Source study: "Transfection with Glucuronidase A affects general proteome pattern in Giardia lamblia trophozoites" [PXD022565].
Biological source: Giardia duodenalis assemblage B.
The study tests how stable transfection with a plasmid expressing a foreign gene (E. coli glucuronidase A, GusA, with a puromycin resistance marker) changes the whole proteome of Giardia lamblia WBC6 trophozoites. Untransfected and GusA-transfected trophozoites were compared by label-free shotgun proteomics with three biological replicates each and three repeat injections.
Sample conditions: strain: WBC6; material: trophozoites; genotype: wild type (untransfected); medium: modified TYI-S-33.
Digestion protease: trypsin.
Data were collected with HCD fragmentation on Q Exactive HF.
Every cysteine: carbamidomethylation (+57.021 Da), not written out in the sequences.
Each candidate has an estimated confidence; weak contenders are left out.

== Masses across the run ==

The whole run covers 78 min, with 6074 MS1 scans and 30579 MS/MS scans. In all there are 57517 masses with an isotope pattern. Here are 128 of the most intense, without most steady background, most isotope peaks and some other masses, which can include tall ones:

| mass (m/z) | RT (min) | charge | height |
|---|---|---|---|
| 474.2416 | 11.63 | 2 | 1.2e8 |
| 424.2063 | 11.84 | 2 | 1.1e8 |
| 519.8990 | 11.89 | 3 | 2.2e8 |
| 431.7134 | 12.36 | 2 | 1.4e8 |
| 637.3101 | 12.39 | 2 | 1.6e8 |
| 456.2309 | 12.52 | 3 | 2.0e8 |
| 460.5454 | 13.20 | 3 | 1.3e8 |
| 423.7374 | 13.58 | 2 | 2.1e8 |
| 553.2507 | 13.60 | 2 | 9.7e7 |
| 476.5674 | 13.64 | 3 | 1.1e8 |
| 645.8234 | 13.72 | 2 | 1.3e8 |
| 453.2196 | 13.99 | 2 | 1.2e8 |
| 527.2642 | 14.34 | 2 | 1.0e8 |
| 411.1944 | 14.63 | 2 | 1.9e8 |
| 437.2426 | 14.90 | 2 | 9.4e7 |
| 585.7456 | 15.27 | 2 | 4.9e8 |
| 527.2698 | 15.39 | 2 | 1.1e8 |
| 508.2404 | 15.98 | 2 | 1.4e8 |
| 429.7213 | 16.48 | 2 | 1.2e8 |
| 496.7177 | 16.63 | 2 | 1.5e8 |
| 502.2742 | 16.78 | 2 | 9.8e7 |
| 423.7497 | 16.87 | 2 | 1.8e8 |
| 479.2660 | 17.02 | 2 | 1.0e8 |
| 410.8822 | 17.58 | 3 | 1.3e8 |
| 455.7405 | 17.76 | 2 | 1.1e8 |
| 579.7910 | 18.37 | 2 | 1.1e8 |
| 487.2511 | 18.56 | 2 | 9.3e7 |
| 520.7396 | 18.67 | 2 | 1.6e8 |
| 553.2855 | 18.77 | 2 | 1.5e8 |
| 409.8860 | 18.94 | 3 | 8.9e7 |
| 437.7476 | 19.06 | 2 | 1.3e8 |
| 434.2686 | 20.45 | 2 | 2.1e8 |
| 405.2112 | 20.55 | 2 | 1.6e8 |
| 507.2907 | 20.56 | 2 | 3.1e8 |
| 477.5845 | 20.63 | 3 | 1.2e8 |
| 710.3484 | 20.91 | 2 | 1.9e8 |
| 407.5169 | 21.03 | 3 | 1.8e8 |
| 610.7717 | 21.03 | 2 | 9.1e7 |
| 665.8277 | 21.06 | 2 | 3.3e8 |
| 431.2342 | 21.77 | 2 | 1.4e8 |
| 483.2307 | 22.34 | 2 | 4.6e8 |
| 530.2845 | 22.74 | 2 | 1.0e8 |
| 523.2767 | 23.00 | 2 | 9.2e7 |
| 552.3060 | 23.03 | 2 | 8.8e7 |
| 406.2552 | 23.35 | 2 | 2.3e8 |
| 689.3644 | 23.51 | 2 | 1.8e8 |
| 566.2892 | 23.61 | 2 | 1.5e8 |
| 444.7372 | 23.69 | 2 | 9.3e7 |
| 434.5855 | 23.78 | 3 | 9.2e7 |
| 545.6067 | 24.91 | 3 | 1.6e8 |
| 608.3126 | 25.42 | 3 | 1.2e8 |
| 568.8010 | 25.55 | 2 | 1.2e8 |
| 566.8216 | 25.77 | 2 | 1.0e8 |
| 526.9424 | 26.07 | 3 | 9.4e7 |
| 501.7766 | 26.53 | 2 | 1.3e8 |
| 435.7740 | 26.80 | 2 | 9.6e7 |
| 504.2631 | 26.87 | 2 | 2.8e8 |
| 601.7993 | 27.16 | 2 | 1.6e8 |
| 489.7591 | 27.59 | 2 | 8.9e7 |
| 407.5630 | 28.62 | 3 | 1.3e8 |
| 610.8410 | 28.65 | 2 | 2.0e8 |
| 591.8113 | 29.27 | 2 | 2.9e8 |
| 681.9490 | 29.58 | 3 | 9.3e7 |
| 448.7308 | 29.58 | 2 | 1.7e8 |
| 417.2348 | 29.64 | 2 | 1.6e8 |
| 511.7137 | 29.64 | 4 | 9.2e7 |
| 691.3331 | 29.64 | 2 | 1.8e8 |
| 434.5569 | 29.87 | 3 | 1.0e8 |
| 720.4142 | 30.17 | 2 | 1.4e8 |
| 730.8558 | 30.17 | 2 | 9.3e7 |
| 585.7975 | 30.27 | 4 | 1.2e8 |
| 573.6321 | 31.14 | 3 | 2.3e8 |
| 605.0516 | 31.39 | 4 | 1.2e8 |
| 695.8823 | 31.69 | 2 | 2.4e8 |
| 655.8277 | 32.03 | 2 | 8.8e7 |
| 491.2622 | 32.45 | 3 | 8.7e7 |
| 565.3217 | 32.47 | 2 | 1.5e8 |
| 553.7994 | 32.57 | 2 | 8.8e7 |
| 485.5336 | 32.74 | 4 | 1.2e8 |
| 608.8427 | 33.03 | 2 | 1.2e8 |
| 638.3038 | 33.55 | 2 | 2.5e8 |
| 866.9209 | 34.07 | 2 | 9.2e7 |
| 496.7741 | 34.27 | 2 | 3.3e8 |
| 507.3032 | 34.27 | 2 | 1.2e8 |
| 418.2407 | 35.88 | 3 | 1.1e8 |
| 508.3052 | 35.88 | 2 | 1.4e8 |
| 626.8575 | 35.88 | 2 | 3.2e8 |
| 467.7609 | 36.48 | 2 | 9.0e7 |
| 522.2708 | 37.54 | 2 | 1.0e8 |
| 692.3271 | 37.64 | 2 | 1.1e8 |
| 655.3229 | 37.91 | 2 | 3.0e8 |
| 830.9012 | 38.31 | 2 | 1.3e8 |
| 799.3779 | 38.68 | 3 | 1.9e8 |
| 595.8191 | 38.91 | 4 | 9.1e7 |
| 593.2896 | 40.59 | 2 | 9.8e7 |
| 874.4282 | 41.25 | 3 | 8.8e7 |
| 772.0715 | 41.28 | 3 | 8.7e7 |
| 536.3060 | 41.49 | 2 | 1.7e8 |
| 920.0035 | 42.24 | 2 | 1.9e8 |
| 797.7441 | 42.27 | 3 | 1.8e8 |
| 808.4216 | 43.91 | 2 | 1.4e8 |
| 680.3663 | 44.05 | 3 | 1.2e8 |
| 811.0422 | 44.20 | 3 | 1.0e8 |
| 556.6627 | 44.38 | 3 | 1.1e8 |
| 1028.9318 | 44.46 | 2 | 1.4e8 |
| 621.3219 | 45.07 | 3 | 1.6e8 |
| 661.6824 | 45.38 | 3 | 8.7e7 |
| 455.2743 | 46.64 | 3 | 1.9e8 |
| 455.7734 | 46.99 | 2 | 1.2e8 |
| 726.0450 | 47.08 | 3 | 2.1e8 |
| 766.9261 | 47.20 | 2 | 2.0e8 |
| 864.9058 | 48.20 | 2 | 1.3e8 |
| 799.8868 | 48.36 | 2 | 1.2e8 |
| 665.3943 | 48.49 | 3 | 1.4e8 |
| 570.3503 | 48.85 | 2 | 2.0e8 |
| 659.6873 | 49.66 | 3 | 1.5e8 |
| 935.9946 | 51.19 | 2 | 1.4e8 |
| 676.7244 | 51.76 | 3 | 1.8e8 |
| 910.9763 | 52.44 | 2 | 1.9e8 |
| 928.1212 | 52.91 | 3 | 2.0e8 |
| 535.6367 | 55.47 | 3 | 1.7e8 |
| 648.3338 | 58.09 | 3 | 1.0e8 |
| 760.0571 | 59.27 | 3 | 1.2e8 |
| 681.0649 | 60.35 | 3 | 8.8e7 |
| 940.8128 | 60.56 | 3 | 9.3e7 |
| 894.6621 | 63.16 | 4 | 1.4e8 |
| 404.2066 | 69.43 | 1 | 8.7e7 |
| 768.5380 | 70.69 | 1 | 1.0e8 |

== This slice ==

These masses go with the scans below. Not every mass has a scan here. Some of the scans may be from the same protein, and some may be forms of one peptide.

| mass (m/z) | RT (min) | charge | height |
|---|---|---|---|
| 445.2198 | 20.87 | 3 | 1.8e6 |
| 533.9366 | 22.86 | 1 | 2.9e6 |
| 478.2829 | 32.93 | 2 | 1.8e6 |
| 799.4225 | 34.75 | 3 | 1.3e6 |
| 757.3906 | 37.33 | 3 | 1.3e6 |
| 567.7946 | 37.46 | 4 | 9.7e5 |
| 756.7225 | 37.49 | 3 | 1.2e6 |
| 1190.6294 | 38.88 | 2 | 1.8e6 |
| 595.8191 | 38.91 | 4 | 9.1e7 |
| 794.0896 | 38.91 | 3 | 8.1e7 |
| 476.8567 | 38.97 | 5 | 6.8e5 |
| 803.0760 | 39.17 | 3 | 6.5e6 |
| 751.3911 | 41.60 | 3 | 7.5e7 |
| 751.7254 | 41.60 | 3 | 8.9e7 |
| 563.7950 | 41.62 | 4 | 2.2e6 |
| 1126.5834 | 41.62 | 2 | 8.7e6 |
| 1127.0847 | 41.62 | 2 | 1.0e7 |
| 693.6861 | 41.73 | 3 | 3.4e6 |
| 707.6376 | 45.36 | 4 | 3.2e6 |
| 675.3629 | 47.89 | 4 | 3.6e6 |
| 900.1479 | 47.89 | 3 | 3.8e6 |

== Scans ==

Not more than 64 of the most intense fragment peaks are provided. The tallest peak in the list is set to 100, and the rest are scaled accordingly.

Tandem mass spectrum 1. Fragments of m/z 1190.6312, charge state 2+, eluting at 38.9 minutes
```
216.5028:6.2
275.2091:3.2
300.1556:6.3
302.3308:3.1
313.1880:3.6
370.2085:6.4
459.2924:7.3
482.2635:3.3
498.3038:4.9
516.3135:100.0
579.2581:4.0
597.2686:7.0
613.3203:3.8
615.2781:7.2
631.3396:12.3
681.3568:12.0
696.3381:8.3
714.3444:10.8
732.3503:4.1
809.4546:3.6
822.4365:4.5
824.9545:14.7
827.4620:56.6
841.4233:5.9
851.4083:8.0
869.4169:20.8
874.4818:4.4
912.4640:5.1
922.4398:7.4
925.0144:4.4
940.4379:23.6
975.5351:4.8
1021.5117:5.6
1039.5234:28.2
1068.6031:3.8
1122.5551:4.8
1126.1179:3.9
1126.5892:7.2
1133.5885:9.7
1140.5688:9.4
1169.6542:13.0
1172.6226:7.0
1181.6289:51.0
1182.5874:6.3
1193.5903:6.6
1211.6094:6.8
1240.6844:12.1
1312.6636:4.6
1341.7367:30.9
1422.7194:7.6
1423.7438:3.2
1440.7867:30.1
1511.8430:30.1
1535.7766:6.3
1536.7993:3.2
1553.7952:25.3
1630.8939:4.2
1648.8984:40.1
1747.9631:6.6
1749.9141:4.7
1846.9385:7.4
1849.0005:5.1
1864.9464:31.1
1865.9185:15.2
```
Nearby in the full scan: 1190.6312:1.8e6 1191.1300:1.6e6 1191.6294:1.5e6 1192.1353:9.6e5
Candidate peptides:
- EGLMTTVHAVTATQLPVDGPSKK (0.99)
Source protein: Glyceraldehyde-3-phosphate dehydrogenase (QR46_3453, A0A132NR14)
Peak labels:
ion	m/z
y2	275.2091
b3	300.1556
PSK internal	313.1880
GPSK internal	370.2085
y4	459.2924
y5-H2O	498.3038
y5	516.3135
b6-H2O	615.2781
y6	631.3396
b7-H2O	714.3444
y8-H2O	809.4546
y16²⁺	824.9545
y8	827.4620
a8	841.4233
b8-H2O	851.4083
b8	869.4169
y17²⁺	874.4818
b9-H2O	922.4398
y18²⁺	925.0144
y19²⁺	975.5351
b10-H2O	1021.5117
b10	1039.5234
y10	1068.6031
b11-H2O	1122.5551
y22²⁺	1126.1179
b11	1140.5688
y11	1169.6542
precursor-H2O²⁺	1181.6289
b12-H2O	1193.5903
b12	1211.6094
y12	1240.6844
b13	1312.6636
y13	1341.7367
y15	1511.8430
b15-H2O	1535.7766
b15	1553.7952
y16-H2O	1630.8939
y16	1648.8984
y17	1747.9631
b17	1749.9141
b18-H2O	1846.9385
y18	1849.0005
b18	1864.9464

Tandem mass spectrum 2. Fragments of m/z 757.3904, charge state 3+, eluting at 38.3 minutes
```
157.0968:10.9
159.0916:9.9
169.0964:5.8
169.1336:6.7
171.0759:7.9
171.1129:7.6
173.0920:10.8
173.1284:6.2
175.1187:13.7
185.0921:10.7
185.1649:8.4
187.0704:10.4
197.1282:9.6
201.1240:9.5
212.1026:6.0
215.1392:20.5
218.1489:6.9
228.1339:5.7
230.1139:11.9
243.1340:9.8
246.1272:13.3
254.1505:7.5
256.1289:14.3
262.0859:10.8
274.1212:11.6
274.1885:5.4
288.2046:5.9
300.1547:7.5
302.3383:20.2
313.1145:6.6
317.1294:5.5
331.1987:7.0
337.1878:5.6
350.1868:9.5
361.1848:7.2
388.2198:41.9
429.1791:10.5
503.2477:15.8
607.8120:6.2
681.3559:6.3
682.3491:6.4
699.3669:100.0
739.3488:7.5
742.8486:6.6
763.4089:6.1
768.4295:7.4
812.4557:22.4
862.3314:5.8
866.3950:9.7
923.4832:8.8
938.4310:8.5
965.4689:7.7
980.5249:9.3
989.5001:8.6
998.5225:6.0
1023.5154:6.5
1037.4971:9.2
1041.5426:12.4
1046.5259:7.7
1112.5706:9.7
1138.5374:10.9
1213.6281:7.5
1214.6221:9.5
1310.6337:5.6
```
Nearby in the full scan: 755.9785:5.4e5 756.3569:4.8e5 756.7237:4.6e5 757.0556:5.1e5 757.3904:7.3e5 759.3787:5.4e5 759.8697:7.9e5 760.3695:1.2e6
Candidate peptides:
- EGLM(+15.99)TTVHAVTATQLPVDGPSK at M+2 (0.90)
Source protein: Glyceraldehyde-3-phosphate dehydrogenase (QR46_3453, A0A132NR14)
Peak labels:
ion	m/z
y3-H2O²⁺	157.0968
PV-CO internal	169.1336
GL internal	171.1129
TA internal	173.0920
TV-CO internal	173.1284
PS internal	185.0921
b2	187.0704
PV internal	197.1282
TV internal	201.1240
TQ-H2O internal	212.1026
TQ internal	230.1139
b3	300.1547
y3	331.1987
y7²⁺	350.1868
y4	388.2198
b4-H2O	429.1791
y5	503.2477
y7-H2O	681.3559
y7-NH3	682.3491
y7	699.3669
y8	812.4557
y9-NH3	923.4832
b9-H2O	938.4310
b10-H2O	1037.4971
y10	1041.5426
b11-H2O	1138.5374
y12	1213.6281
y12+i	1214.6221
b13-H2O	1310.6337

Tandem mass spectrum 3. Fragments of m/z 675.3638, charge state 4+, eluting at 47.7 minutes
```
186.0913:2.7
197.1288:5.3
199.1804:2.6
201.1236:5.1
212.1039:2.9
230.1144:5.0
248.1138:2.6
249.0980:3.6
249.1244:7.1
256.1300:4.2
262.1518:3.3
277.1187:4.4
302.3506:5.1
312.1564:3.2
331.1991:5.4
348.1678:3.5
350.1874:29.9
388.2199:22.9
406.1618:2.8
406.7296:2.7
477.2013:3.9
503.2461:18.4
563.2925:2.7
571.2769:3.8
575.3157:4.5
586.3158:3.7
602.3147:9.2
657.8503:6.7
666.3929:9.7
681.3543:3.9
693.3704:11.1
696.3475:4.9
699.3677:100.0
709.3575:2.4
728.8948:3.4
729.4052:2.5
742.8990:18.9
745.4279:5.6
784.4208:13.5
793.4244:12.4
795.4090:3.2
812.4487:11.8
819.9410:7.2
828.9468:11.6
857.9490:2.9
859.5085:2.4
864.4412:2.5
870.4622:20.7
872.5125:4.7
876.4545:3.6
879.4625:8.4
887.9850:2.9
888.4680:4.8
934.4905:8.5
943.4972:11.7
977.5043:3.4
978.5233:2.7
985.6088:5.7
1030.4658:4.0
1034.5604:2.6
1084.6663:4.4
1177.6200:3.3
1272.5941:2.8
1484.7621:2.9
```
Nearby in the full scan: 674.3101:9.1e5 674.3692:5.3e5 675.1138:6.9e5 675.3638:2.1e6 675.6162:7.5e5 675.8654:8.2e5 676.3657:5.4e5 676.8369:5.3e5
Candidate peptides:
- FGIKEGLMTTVHAVTATQLPVDGPSK at M+1 (0.99)
Source protein: Glyceraldehyde-3-phosphate dehydrogenase (QR46_3453, A0A132NR14)
Peak labels:
ion	m/z
PV internal	197.1288
TV internal	201.1236
TQ-H2O internal	212.1039
TQ internal	230.1144
PVD internal	312.1564
y3	331.1991
y7²⁺	350.1874
y4	388.2199
y8²⁺	406.7296
y5	503.2461
b5	575.3157
y6	602.3147
b12²⁺	657.8503
y7-H2O	681.3543
b13²⁺	693.3704
y7	699.3677
b14²⁺	742.8990
b7	745.4279
b15-H2O²⁺	784.4208
b15²⁺	793.4244
y8-NH3	795.4090
y8	812.4487
b16-H2O²⁺	819.9410
b16²⁺	828.9468
b17-H2O²⁺	870.4622
b8	876.4545
b17²⁺	879.4625
b18-H2O²⁺	934.4905
b18²⁺	943.4972
b9	977.5043
b11	1177.6200

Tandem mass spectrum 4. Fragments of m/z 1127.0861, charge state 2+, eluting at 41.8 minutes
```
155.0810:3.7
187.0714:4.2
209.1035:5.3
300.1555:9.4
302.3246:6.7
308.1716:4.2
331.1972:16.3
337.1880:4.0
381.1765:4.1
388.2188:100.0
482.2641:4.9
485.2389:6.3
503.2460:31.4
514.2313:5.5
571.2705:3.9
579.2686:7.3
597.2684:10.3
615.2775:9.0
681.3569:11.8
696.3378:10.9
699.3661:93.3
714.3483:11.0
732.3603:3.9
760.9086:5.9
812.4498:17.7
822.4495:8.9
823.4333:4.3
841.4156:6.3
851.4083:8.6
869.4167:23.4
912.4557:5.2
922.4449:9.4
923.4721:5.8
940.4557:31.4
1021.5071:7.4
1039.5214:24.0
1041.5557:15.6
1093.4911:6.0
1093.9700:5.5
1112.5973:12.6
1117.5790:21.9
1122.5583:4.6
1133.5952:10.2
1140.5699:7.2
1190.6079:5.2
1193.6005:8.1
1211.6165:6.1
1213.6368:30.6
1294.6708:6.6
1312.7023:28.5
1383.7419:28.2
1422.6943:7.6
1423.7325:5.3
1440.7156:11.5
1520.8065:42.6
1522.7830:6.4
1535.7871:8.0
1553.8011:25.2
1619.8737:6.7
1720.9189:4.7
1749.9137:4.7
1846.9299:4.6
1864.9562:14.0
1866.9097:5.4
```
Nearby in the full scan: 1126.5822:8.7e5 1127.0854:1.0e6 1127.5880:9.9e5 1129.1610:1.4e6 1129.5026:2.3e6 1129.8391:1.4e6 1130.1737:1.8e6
Candidate peptides:
- EGLMTTVHAVTATQLPVDGPSK at M+1 (0.99)
Source protein: Glyceraldehyde-3-phosphate dehydrogenase (QR46_3453, A0A132NR14)
Peak labels:
ion	m/z
GP internal	155.0810
b2	187.0714
HA internal	209.1035
b3	300.1555
VHA internal	308.1716
y3	331.1972
y4	388.2188
y5-H2O	485.2389
y5	503.2460
b5-H2O	514.2313
b6-H2O	615.2775
y7-H2O	681.3569
y7	699.3661
b7-H2O	714.3483
b7	732.3603
y15²⁺	760.9086
y8	812.4498
b8-H2O	851.4083
b8	869.4167
a9	912.4557
b9-H2O	922.4449
b9	940.4557
b10-H2O	1021.5071
b10	1039.5214
y10	1041.5557
y11	1112.5973
precursor-H2O²⁺	1117.5790
b11-H2O	1122.5583
b11	1140.5699
b12-H2O	1193.6005
b12	1211.6165
y12	1213.6368
y13	1312.7023
y14	1383.7419
b14-H2O	1422.6943
b14	1440.7156
y15	1520.8065
b15-H2O	1535.7871
b15	1553.8011
y16	1619.8737
y17	1720.9189
b17	1749.9137
b18-H2O	1846.9299
b18	1864.9562

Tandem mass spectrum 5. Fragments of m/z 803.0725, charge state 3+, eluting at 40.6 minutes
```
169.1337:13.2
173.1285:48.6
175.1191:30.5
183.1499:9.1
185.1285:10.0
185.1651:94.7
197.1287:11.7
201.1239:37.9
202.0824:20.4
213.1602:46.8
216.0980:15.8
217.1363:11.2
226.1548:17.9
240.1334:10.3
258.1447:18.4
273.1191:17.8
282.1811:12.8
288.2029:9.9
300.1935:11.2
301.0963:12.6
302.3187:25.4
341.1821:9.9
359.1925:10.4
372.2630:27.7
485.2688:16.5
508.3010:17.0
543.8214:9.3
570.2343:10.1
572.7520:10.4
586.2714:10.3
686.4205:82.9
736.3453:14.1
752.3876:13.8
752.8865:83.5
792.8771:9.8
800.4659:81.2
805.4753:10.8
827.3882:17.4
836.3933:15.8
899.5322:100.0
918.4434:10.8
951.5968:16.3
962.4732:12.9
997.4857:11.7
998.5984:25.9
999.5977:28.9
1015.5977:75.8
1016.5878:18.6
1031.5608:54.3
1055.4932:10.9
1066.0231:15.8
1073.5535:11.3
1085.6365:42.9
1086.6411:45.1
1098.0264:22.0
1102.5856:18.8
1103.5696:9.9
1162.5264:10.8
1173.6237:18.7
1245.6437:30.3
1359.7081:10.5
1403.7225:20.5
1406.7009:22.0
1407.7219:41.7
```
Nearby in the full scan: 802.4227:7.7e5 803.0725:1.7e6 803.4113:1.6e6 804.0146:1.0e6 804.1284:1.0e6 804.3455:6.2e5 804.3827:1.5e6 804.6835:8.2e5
Candidate peptides:
- VISNASCTTNCLAPLAM(+15.99)VVNKK (0.90)
Source protein: Glyceraldehyde-3-phosphate dehydrogenase (QR46_3453, A0A132NR14)
Peak labels:
ion	m/z
a2	185.1651
b2	213.1602
SNA internal	273.1191
b3-H2O	282.1811
b3	300.1935
b5	485.2688
y9²⁺	508.3010
y10²⁺	543.8214
y7	805.4753
y9-CH4SO	951.5968
y18²⁺	997.4857
y9	1015.5977
y10	1086.6411
y20²⁺	1098.0264

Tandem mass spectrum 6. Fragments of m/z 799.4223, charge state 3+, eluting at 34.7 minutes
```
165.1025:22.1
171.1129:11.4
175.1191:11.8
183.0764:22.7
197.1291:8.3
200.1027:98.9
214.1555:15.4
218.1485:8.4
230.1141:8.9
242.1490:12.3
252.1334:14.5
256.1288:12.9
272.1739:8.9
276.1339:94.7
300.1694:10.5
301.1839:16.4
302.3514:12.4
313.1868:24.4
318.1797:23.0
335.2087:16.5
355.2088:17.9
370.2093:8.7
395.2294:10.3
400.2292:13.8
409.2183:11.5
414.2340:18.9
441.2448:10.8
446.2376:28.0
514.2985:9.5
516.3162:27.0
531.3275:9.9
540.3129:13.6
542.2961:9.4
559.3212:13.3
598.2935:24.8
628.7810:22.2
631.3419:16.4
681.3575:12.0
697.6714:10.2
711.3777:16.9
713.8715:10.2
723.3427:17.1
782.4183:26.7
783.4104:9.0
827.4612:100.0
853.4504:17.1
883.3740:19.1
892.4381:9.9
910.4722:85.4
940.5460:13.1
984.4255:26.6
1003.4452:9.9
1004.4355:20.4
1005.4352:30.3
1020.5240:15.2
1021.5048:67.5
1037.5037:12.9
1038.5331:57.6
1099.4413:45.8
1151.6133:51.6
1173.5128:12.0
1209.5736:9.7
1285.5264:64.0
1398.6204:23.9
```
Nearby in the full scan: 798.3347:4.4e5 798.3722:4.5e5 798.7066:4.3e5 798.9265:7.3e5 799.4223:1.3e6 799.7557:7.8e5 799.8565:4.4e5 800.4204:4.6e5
Compared with scan 1, the neutral mass is about 16.00 Da heavier. The peaks in common include scan 1's y5, y6 and y8.
Candidate peptides:
- EGLM(+15.99)TTVHAVTATQLPVDGPSKK (0.60)
Source protein: Glyceraldehyde-3-phosphate dehydrogenase (QR46_3453, A0A132NR14), if the peptide is right
Peak labels:
ion	m/z
y8²⁺	414.2340
y5	516.3162
y6	631.3419
y8	827.4612
y9	940.5460
b10-H2O	1037.5037
Probably mixed in: AQIWDTCGQESFR (2+, m/z 799.36): y1 175.1191, b2 200.1027, b3 313.1868, y3 409.2183, y6 723.3427, y7 883.3740, y8 984.4255, y9 1099.4413, y10 1285.5264

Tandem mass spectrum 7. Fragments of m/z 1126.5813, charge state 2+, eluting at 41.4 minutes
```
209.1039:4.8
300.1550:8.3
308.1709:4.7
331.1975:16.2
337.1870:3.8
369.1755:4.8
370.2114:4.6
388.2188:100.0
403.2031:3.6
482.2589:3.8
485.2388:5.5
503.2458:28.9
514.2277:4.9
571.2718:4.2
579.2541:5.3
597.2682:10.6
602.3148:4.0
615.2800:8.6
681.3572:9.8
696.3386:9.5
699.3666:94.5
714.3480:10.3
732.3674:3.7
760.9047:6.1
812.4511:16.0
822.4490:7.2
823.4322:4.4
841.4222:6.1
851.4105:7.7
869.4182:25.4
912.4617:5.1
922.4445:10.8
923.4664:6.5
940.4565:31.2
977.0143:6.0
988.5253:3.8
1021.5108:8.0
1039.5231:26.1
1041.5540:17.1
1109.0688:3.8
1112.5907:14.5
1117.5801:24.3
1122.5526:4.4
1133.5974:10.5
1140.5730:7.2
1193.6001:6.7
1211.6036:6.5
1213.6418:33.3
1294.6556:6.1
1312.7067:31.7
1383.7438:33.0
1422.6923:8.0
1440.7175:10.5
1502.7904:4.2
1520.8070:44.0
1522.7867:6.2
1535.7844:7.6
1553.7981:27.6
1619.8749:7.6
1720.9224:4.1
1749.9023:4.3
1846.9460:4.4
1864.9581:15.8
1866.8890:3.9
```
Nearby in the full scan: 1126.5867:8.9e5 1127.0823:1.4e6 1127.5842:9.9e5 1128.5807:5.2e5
Compared with scan 1, the neutral mass is about 128.10 Da lighter. Recurring here: scan 1's b3, b8, b10, b11, b12, b15 and b18. Shifted by that mass: scan 1's y4 to 331.1975 (y3 here), y5 to 388.2188 (y4 here), y6 to 503.2458 (y5 here), y8 to 699.3666 (y7 here), y11 to 1041.5540 (y10 here).
Candidate peptides:
- EGLMTTVHAVTATQLPVDGPSK (0.99)
Source protein: Glyceraldehyde-3-phosphate dehydrogenase (QR46_3453, A0A132NR14)
Peak labels:
ion	m/z
HA internal	209.1039
b3	300.1550
VHA internal	308.1709
y3	331.1975
PVDG internal	369.1755
y4-H2O	370.2114
y4	388.2188
GLMT internal	403.2031
y5-H2O	485.2388
y5	503.2458
b5-H2O	514.2277
y6	602.3148
b6-H2O	615.2800
y7-H2O	681.3572
y7	699.3666
b7-H2O	714.3480
y15²⁺	760.9047
y8	812.4511
a8	841.4222
b8-H2O	851.4105
b8	869.4182
a9	912.4617
b9-H2O	922.4445
b9	940.4565
y19²⁺	977.0143
b10-H2O	1021.5108
b10	1039.5231
y10	1041.5540
y11	1112.5907
precursor-H2O²⁺	1117.5801
b11-H2O	1122.5526
b11	1140.5730
b12-H2O	1193.6001
b12	1211.6036
y12	1213.6418
b13-H2O	1294.6556
y13	1312.7067
y14	1383.7438
b14-H2O	1422.6923
b14	1440.7175
y15-H2O	1502.7904
y15	1520.8070
b15-H2O	1535.7844
b15	1553.7981
y16	1619.8749
y17	1720.9224
b18-H2O	1846.9460
b18	1864.9581

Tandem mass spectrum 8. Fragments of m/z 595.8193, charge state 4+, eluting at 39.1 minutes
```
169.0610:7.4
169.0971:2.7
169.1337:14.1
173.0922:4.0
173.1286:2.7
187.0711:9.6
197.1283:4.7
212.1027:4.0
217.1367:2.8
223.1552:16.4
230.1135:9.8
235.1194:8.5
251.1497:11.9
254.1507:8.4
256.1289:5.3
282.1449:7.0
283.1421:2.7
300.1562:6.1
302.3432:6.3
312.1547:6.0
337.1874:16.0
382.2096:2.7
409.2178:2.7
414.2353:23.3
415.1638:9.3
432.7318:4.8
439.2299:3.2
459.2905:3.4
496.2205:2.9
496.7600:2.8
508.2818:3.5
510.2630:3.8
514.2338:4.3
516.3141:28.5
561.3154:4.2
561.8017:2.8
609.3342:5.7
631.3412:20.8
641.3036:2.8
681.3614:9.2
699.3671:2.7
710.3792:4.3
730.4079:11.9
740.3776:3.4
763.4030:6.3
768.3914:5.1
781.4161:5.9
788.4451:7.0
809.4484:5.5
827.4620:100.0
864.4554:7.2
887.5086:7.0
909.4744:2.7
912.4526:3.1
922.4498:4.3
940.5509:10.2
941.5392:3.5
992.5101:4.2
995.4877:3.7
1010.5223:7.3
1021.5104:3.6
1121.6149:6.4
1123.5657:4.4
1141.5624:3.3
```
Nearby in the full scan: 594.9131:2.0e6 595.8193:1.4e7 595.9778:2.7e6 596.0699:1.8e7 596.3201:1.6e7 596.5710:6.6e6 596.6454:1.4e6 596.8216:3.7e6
Same neutral mass as scan 1, at another charge and at about the same time. Recurring here: that scan's b3, y4, y5, y6 and y8.
Candidate peptides:
- EGLMTTVHAVTATQLPVDGPSKK (0.90)
Source protein: Glyceraldehyde-3-phosphate dehydrogenase (QR46_3453, A0A132NR14)
Peak labels:
ion	m/z
b2-H2O	169.0610
PV-CO internal	169.1337
TA internal	173.0922
b2	187.0711
PV internal	197.1283
TQ-H2O internal	212.1027
TQ internal	230.1135
b3-H2O	282.1449
b3	300.1562
PVD internal	312.1547
TVHA internal	409.2178
y8²⁺	414.2353
TTVH internal	439.2299
y4	459.2905
b5-H2O	514.2338
y5	516.3141
y6	631.3412
y7	730.4079
b15-H2O²⁺	768.3914
y8-H2O	809.4484
y8	827.4620
b9-H2O	922.4498
y9	940.5509
b10-H2O	1021.5104

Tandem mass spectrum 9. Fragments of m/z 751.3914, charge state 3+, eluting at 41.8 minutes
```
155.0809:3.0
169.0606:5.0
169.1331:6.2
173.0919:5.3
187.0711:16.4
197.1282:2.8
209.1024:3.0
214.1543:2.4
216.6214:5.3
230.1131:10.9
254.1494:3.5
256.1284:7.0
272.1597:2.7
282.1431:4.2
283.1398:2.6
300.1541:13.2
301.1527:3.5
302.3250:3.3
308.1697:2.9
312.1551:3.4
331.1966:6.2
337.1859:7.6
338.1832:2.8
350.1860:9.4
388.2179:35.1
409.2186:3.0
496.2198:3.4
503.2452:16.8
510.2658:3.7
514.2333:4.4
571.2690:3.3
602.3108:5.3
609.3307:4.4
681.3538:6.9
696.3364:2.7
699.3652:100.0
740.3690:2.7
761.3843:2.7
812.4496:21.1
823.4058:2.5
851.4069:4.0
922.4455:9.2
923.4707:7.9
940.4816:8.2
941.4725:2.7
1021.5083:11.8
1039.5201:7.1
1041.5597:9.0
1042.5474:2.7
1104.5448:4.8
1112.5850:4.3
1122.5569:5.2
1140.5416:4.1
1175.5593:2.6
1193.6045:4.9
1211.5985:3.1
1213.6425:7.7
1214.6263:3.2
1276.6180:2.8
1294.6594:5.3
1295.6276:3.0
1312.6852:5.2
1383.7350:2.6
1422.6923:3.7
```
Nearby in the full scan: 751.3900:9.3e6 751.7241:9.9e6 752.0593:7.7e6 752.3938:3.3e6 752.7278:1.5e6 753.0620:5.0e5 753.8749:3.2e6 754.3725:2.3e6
Same neutral mass as scan 7, in a different charge state and at about the same time. Shared peaks include that scan's y5, y6, y7, y8, y10, y11, y12 and y14.
Candidate peptides:
- EGLMTTVHAVTATQLPVDGPSK (0.99)
Source protein: Glyceraldehyde-3-phosphate dehydrogenase (QR46_3453, A0A132NR14)
Peak labels:
ion	m/z
GP internal	155.0809
b2-H2O	169.0606
PV-CO internal	169.1331
TA internal	173.0919
b2	187.0711
PV internal	197.1282
HA internal	209.1024
TQ internal	230.1131
a3	272.1597
b3-H2O	282.1431
b3	300.1541
VHA internal	308.1697
PVD internal	312.1551
y3	331.1966
TVH internal	338.1832
y7²⁺	350.1860
y4	388.2179
TVHA internal	409.2186
y5	503.2452
b5-H2O	514.2333
y6	602.3108
y7-H2O	681.3538
y7	699.3652
y8	812.4496
b8-H2O	851.4069
b9-H2O	922.4455
y9-NH3	923.4707
b10-H2O	1021.5083
b10	1039.5201
y10	1041.5597
y11	1112.5850
b11-H2O	1122.5569
b12-H2O	1193.6045
b12	1211.5985
y12	1213.6425
y14	1383.7350
b14-H2O	1422.6923

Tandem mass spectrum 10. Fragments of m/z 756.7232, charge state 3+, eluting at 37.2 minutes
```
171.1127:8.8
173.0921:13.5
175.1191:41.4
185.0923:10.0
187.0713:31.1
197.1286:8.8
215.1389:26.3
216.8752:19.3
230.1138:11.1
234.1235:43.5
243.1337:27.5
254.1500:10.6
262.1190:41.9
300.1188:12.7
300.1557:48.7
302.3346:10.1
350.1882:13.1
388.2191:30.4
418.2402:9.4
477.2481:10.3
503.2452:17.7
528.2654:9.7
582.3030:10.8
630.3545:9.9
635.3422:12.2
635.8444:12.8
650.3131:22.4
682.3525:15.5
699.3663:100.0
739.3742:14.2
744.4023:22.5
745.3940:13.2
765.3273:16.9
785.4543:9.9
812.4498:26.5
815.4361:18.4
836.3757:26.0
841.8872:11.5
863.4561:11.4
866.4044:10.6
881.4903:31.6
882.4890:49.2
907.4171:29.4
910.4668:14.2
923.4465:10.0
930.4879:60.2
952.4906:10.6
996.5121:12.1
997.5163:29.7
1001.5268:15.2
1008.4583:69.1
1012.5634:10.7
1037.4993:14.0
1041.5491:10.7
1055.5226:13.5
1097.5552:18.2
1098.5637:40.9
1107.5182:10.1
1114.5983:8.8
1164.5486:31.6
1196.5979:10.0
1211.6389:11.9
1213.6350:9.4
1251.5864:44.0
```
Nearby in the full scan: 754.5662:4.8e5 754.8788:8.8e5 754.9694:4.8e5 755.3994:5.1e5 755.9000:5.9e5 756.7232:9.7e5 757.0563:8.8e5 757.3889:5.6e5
Compared with scan 9, the neutral mass is about 16.00 Da heavier. Shared peaks include scan 9's b3, y4, y5, y7, y7²⁺, y8, y10 and y12. Shifted by that mass: scan 9's b10 to 1055.5226.
Candidate peptides:
- EGLM(+15.99)TTVHAVTATQLPVDGPSK (0.90)
Source protein: Glyceraldehyde-3-phosphate dehydrogenase (QR46_3453, A0A132NR14)
Peak labels:
ion	m/z
b2	187.0713
b3	300.1557
y7²⁺	350.1882
y4	388.2191
y5	503.2452
b10²⁺	528.2654
y7	699.3663
y8	812.4498
b10-H2O	1037.4993
y10	1041.5491
b10	1055.5226
y12	1213.6350

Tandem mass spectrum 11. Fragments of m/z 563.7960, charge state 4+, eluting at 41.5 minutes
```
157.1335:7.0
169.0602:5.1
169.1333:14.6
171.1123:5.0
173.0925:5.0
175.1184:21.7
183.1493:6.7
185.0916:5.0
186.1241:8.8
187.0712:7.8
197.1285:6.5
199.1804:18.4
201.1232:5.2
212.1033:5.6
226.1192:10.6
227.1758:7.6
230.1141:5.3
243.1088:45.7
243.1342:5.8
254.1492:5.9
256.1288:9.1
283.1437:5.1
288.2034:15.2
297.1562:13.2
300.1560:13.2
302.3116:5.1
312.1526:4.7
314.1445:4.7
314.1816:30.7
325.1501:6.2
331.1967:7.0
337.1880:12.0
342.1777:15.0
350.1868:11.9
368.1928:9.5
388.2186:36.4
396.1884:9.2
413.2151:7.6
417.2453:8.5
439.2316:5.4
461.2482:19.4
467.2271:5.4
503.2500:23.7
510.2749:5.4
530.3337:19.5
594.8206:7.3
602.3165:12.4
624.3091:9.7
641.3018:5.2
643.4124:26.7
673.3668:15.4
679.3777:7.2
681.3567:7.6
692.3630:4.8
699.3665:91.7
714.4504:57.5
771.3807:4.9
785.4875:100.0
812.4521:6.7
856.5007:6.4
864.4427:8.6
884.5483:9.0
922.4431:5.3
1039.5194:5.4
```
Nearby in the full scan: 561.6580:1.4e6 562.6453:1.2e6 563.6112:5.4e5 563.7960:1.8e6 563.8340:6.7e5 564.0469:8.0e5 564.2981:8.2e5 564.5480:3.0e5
Same neutral mass as scan 9, at another charge and at about the same time. Recurring here: that scan's b10, y3, y4, y5, y6, y7, y7²⁺ and y8.
Candidate peptides:
- EGLMTTVHAVTATQLPVDGPSK (0.90)
Source protein: Glyceraldehyde-3-phosphate dehydrogenase (QR46_3453, A0A132NR14)
Peak labels:
ion	m/z
b2-H2O	169.0602
b2	187.0712
b3	300.1560
PVD internal	312.1526
y3	331.1967
y7²⁺	350.1868
y4	388.2186
TTVH internal	439.2316
y5	503.2500
y6	602.3165
y7-H2O	681.3567
y7	699.3665
y8	812.4521
b9-H2O	922.4431
b10	1039.5194

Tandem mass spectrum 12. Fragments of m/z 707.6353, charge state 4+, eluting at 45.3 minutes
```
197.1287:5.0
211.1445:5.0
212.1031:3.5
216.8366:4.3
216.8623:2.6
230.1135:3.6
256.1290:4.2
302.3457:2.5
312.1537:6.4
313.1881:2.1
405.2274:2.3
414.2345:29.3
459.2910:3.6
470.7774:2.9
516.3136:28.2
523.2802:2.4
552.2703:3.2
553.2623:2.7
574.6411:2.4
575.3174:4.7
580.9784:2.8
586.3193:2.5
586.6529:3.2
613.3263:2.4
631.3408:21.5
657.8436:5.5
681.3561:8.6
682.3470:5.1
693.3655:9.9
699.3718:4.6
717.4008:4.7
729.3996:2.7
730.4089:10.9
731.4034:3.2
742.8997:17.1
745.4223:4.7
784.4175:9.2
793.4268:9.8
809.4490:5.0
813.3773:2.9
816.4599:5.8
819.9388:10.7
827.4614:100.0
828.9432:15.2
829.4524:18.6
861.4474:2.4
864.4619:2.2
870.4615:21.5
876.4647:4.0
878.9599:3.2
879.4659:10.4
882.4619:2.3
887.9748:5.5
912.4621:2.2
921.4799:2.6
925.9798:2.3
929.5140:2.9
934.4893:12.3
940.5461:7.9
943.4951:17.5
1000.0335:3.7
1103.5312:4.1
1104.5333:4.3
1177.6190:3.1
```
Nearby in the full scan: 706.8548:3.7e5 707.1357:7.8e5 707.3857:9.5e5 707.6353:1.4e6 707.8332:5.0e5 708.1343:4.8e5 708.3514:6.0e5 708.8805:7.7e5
Candidate peptides:
- FGIKEGLMTTVHAVTATQLPVDGPSKK at M+2 (0.99)
Source protein: Glyceraldehyde-3-phosphate dehydrogenase (QR46_3453, A0A132NR14)
Peak labels:
ion	m/z
PV internal	197.1287
LP internal	211.1445
TQ-H2O internal	212.1031
TQ internal	230.1135
PVD internal	312.1537
PSK internal	313.1881
y8-H2O²⁺	405.2274
y8²⁺	414.2345
y4	459.2910
y9²⁺	470.7774
y5	516.3136
PVDGPS internal	553.2623
b5	575.3174
y6-H2O	613.3263
y6	631.3408
b12²⁺	657.8436
b13²⁺	693.3655
b20³⁺	699.3718
y7	730.4089
b14²⁺	742.8997
b7	745.4223
b15-H2O²⁺	784.4175
b15²⁺	793.4268
y8-H2O	809.4490
b16-H2O²⁺	819.9388
y8	827.4614
b16²⁺	828.9432
b16²⁺+i	829.4524
b17-H2O²⁺	870.4615
b8	876.4647
b17²⁺	879.4659
b18-H2O²⁺	934.4893
y9	940.5461
b18²⁺	943.4951
b19²⁺	1000.0335
b11	1177.6190

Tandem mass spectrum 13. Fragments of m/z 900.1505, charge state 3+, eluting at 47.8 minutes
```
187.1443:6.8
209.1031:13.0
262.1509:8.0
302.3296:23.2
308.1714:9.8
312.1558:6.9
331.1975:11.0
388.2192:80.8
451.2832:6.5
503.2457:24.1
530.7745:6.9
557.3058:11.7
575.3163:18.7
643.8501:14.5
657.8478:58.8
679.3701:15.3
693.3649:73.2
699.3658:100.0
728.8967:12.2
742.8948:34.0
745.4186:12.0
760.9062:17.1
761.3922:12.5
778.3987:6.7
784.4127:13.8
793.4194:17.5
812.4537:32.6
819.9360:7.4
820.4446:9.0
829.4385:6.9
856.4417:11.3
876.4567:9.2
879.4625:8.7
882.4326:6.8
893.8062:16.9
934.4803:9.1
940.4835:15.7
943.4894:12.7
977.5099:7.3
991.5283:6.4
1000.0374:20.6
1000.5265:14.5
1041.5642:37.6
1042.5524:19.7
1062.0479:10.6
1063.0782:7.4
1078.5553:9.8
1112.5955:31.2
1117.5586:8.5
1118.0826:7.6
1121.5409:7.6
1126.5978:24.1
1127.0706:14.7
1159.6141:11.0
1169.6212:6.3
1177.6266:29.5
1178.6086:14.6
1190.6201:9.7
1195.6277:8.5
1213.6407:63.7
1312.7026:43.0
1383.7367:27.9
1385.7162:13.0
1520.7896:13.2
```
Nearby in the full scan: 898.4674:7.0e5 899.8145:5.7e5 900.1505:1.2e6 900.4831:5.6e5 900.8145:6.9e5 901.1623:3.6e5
Candidate peptides:
- FGIKEGLMTTVHAVTATQLPVDGPSK at M+1 (0.99)
Source protein: Glyceraldehyde-3-phosphate dehydrogenase (QR46_3453, A0A132NR14)
Peak labels:
ion	m/z
HA internal	209.1031
VHA internal	308.1714
PVD internal	312.1558
y3	331.1975
y4	388.2192
y5	503.2457
b10-H2O²⁺	530.7745
b5-H2O	557.3058
b5	575.3163
b12²⁺	657.8478
b13²⁺	693.3649
y7	699.3658
b14²⁺	742.8948
b7	745.4186
y15²⁺	760.9062
b15-H2O²⁺	784.4127
b15²⁺	793.4194
y8	812.4537
b16-H2O²⁺	819.9360
b16-H2O²⁺+i	820.4446
b8	876.4567
b17²⁺	879.4625
precursor-H2O³⁺	893.8062
b18-H2O²⁺	934.4803
b18²⁺	943.4894
b9	977.5099
b19-NH3²⁺	991.5283
b19²⁺	1000.0374
y10	1041.5642
y21²⁺	1062.0479
b10	1078.5553
y11	1112.5955
y22-H2O²⁺	1117.5586
y22-NH3²⁺	1118.0826
y22²⁺	1126.5978
b11-H2O	1159.6141
b11	1177.6266
y23²⁺	1190.6201
y12-H2O	1195.6277
y12	1213.6407
y13	1312.7026
y14	1383.7367
b13	1385.7162
y15	1520.7896

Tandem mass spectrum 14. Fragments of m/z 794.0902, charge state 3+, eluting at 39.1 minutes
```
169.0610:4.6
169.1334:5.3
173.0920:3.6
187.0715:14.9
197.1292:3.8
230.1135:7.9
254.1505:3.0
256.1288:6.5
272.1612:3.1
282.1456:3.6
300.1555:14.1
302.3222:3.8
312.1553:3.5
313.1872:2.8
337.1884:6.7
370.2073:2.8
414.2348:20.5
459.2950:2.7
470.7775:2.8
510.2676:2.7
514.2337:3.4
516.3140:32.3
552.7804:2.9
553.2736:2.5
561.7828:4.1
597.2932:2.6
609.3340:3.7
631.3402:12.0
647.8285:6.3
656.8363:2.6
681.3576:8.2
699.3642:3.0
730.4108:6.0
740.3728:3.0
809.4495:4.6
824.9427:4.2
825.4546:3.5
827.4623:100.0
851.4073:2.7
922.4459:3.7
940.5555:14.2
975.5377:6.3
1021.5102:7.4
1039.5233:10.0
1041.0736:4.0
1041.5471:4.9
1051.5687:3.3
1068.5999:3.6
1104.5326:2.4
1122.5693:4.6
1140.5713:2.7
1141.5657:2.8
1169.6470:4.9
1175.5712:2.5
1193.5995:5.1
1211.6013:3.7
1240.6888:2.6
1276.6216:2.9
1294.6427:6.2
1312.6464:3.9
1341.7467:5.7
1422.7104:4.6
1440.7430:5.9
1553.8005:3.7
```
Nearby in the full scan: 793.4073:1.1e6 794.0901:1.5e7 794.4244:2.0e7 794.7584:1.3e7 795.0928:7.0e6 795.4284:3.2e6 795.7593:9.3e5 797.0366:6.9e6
Same neutral mass as scan 8, at another charge and at about the same time. Recurring here: that scan's b3, y4, y5, y6, y7, y8, y8²⁺ and y9.
Candidate peptides:
- EGLMTTVHAVTATQLPVDGPSKK (0.99)
Source protein: Glyceraldehyde-3-phosphate dehydrogenase (QR46_3453, A0A132NR14)
Peak labels:
ion	m/z
b2-H2O	169.0610
PV-CO internal	169.1334
TA internal	173.0920
b2	187.0715
PV internal	197.1292
TQ internal	230.1135
a3	272.1612
b3-H2O	282.1456
b3	300.1555
PVD internal	312.1553
PSK internal	313.1872
GPSK internal	370.2073
y8²⁺	414.2348
y4	459.2950
y9²⁺	470.7775
b5-H2O	514.2337
y5	516.3140
b11-H2O²⁺	561.7828
y6	631.3402
b13-H2O²⁺	647.8285
b13²⁺	656.8363
y7	730.4108
y8-H2O	809.4495
y8	827.4623
b8-H2O	851.4073
b9-H2O	922.4459
y9	940.5555
y19²⁺	975.5377
b10-H2O	1021.5102
b10	1039.5233
y10-NH3	1051.5687
y10	1068.5999
b11-H2O	1122.5693
b11	1140.5713
b11+i	1141.5657
y11	1169.6470
b12-H2O	1193.5995
b12	1211.6013
y12	1240.6888
b13-H2O	1294.6427
b13	1312.6464
y13	1341.7467
b14-H2O	1422.7104
b15	1553.8005

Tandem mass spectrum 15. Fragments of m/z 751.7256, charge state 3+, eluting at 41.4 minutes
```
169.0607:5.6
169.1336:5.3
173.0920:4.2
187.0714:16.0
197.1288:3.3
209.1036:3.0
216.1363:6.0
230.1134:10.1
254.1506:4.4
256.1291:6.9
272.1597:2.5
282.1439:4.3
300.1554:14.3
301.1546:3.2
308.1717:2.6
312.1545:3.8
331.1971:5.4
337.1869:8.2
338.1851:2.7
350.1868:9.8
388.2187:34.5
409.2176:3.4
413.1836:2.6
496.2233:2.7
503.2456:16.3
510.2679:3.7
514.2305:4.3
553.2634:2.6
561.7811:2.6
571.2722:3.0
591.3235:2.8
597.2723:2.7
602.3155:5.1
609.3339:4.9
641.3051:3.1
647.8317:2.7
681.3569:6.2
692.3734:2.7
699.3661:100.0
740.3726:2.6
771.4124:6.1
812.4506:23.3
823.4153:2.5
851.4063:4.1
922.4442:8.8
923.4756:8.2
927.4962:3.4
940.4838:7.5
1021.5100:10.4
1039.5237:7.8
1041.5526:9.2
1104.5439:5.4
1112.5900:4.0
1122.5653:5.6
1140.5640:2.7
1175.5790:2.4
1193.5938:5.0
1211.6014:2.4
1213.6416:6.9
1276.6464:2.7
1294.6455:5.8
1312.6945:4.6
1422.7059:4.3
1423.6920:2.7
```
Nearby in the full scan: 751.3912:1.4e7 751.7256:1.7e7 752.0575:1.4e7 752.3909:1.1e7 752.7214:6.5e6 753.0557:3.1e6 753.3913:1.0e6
Candidate peptides:
- EGLMTTVHAVTATQLPVDGPSK at M+1 (0.99)
Source protein: Glyceraldehyde-3-phosphate dehydrogenase (QR46_3453, A0A132NR14)
Peak labels:
ion	m/z
b2-H2O	169.0607
PV-CO internal	169.1336
TA internal	173.0920
b2	187.0714
PV internal	197.1288
HA internal	209.1036
y2-H2O	216.1363
TQ internal	230.1134
a3	272.1597
b3-H2O	282.1439
b3	300.1554
VHA internal	308.1717
PVD internal	312.1545
y3	331.1971
y7²⁺	350.1868
y4	388.2187
TVHA internal	409.2176
b4-H2O	413.1836
y5	503.2456
b5-H2O	514.2305
PVDGPS internal	553.2634
b11-H2O²⁺	561.7811
y6	602.3155
b13-H2O²⁺	647.8317
y7-H2O	681.3569
y14²⁺	692.3734
y7	699.3661
y8	812.4506
b8-H2O	851.4063
b9-H2O	922.4442
y9-NH3	923.4756
b10-H2O	1021.5100
b10	1039.5237
y10	1041.5526
y11	1112.5900
b11-H2O	1122.5653
b11	1140.5640
b12-H2O	1193.5938
b12	1211.6014
y12	1213.6416
b13-H2O	1294.6455
b14-H2O	1422.7059
b14-NH3	1423.6920

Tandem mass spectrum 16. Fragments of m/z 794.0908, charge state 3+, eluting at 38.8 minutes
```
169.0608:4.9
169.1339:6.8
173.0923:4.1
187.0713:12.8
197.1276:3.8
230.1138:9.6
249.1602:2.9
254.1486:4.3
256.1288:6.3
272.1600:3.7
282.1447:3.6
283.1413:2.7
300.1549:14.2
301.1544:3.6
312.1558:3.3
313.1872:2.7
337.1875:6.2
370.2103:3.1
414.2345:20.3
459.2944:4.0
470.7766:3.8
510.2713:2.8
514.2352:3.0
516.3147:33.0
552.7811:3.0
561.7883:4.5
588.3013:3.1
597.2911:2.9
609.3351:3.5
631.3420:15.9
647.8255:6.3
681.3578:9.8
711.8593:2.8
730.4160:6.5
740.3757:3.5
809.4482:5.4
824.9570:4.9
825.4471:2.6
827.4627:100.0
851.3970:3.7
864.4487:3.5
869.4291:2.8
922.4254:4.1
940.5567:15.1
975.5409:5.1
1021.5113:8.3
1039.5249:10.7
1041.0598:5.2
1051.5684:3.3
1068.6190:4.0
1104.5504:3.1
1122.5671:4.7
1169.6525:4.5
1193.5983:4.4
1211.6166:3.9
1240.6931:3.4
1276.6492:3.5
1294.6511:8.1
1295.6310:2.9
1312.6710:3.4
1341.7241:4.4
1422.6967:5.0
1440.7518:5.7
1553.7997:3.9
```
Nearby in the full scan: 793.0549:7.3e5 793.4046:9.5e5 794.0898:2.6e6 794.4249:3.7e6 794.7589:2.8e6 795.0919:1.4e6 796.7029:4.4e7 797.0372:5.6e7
Same precursor as scan 14 and at about the same time. Shared peaks include that scan's y8²⁺, y9, y9²⁺, y10, y11, y12, y13 and y19²⁺.
Candidate peptides:
- EGLMTTVHAVTATQLPVDGPSKK (0.99)
Source protein: Glyceraldehyde-3-phosphate dehydrogenase (QR46_3453, A0A132NR14)
Peak labels:
ion	m/z
b2-H2O	169.0608
PV-CO internal	169.1339
TA internal	173.0923
b2	187.0713
PV internal	197.1276
TQ internal	230.1138
a3	272.1600
b3-H2O	282.1447
b3	300.1549
PVD internal	312.1558
PSK internal	313.1872
GPSK internal	370.2103
y8²⁺	414.2345
y4	459.2944
y9²⁺	470.7766
b5-H2O	514.2352
y5	516.3147
b11-H2O²⁺	561.7883
y6	631.3420
b13-H2O²⁺	647.8255
b14-H2O²⁺	711.8593
y7	730.4160
y8-H2O	809.4482
y16²⁺	824.9570
y8	827.4627
b8-H2O	851.3970
b8	869.4291
y9	940.5567
y19²⁺	975.5409
b10-H2O	1021.5113
b10	1039.5249
y20²⁺	1041.0598
y10-NH3	1051.5684
y10	1068.6190
b11-H2O	1122.5671
y11	1169.6525
b12-H2O	1193.5983
b12	1211.6166
y12	1240.6931
b13-H2O	1294.6511
b13	1312.6710
y13	1341.7241
b14-H2O	1422.6967
b15	1553.7997

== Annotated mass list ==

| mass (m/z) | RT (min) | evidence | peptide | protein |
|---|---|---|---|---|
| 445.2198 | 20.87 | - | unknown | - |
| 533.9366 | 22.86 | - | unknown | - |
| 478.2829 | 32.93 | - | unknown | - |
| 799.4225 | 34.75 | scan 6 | EGLM(+15.99)TTVHAVTATQLPVDGPSKK (uncertain) | Glyceraldehyde-3-phosphate dehydrogenase (A0A132NR14), if the peptide is right |
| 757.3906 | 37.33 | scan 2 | EGLM(+15.99)TTVHAVTATQLPVDGPSK at M+2 | Glyceraldehyde-3-phosphate dehydrogenase (A0A132NR14) |
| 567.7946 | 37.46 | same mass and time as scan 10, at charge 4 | EGLM(+15.99)TTVHAVTATQLPVDGPSK | Glyceraldehyde-3-phosphate dehydrogenase (A0A132NR14) |
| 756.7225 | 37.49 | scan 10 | EGLM(+15.99)TTVHAVTATQLPVDGPSK | Glyceraldehyde-3-phosphate dehydrogenase (A0A132NR14) |
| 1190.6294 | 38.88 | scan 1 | EGLMTTVHAVTATQLPVDGPSKK | Glyceraldehyde-3-phosphate dehydrogenase (A0A132NR14) |
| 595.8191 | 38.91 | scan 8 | EGLMTTVHAVTATQLPVDGPSKK | Glyceraldehyde-3-phosphate dehydrogenase (A0A132NR14) |
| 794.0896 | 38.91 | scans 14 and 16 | EGLMTTVHAVTATQLPVDGPSKK | Glyceraldehyde-3-phosphate dehydrogenase (A0A132NR14) |
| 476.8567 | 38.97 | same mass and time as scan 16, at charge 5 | EGLMTTVHAVTATQLPVDGPSKK | Glyceraldehyde-3-phosphate dehydrogenase (A0A132NR14) |
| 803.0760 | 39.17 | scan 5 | VISNASCTTNCLAPLAM(+15.99)VVNKK | Glyceraldehyde-3-phosphate dehydrogenase (A0A132NR14) |
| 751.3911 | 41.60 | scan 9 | EGLMTTVHAVTATQLPVDGPSK | Glyceraldehyde-3-phosphate dehydrogenase (A0A132NR14) |
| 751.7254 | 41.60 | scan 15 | EGLMTTVHAVTATQLPVDGPSK at M+1 | Glyceraldehyde-3-phosphate dehydrogenase (A0A132NR14) |
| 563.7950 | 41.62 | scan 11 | EGLMTTVHAVTATQLPVDGPSK | Glyceraldehyde-3-phosphate dehydrogenase (A0A132NR14) |
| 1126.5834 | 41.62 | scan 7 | EGLMTTVHAVTATQLPVDGPSK | Glyceraldehyde-3-phosphate dehydrogenase (A0A132NR14) |
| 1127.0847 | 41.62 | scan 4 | EGLMTTVHAVTATQLPVDGPSK at M+1 | Glyceraldehyde-3-phosphate dehydrogenase (A0A132NR14) |
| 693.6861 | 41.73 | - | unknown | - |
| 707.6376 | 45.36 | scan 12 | FGIKEGLMTTVHAVTATQLPVDGPSKK at M+2 | Glyceraldehyde-3-phosphate dehydrogenase (A0A132NR14) |
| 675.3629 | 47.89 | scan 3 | FGIKEGLMTTVHAVTATQLPVDGPSK at M+1 | Glyceraldehyde-3-phosphate dehydrogenase (A0A132NR14) |
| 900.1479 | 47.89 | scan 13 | FGIKEGLMTTVHAVTATQLPVDGPSK at M+1 | Glyceraldehyde-3-phosphate dehydrogenase (A0A132NR14) |

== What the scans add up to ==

- Scans 1, 2, 3, 4, 5, 7, 8, 9, 10, 11, 12, 13, 14, 15 and 16: 5 peptides of Glyceraldehyde-3-phosphate dehydrogenase (QR46_3453, A0A132NR14). These scans cover residues 146-194 of its 336 residues. Scan 6 may belong here too.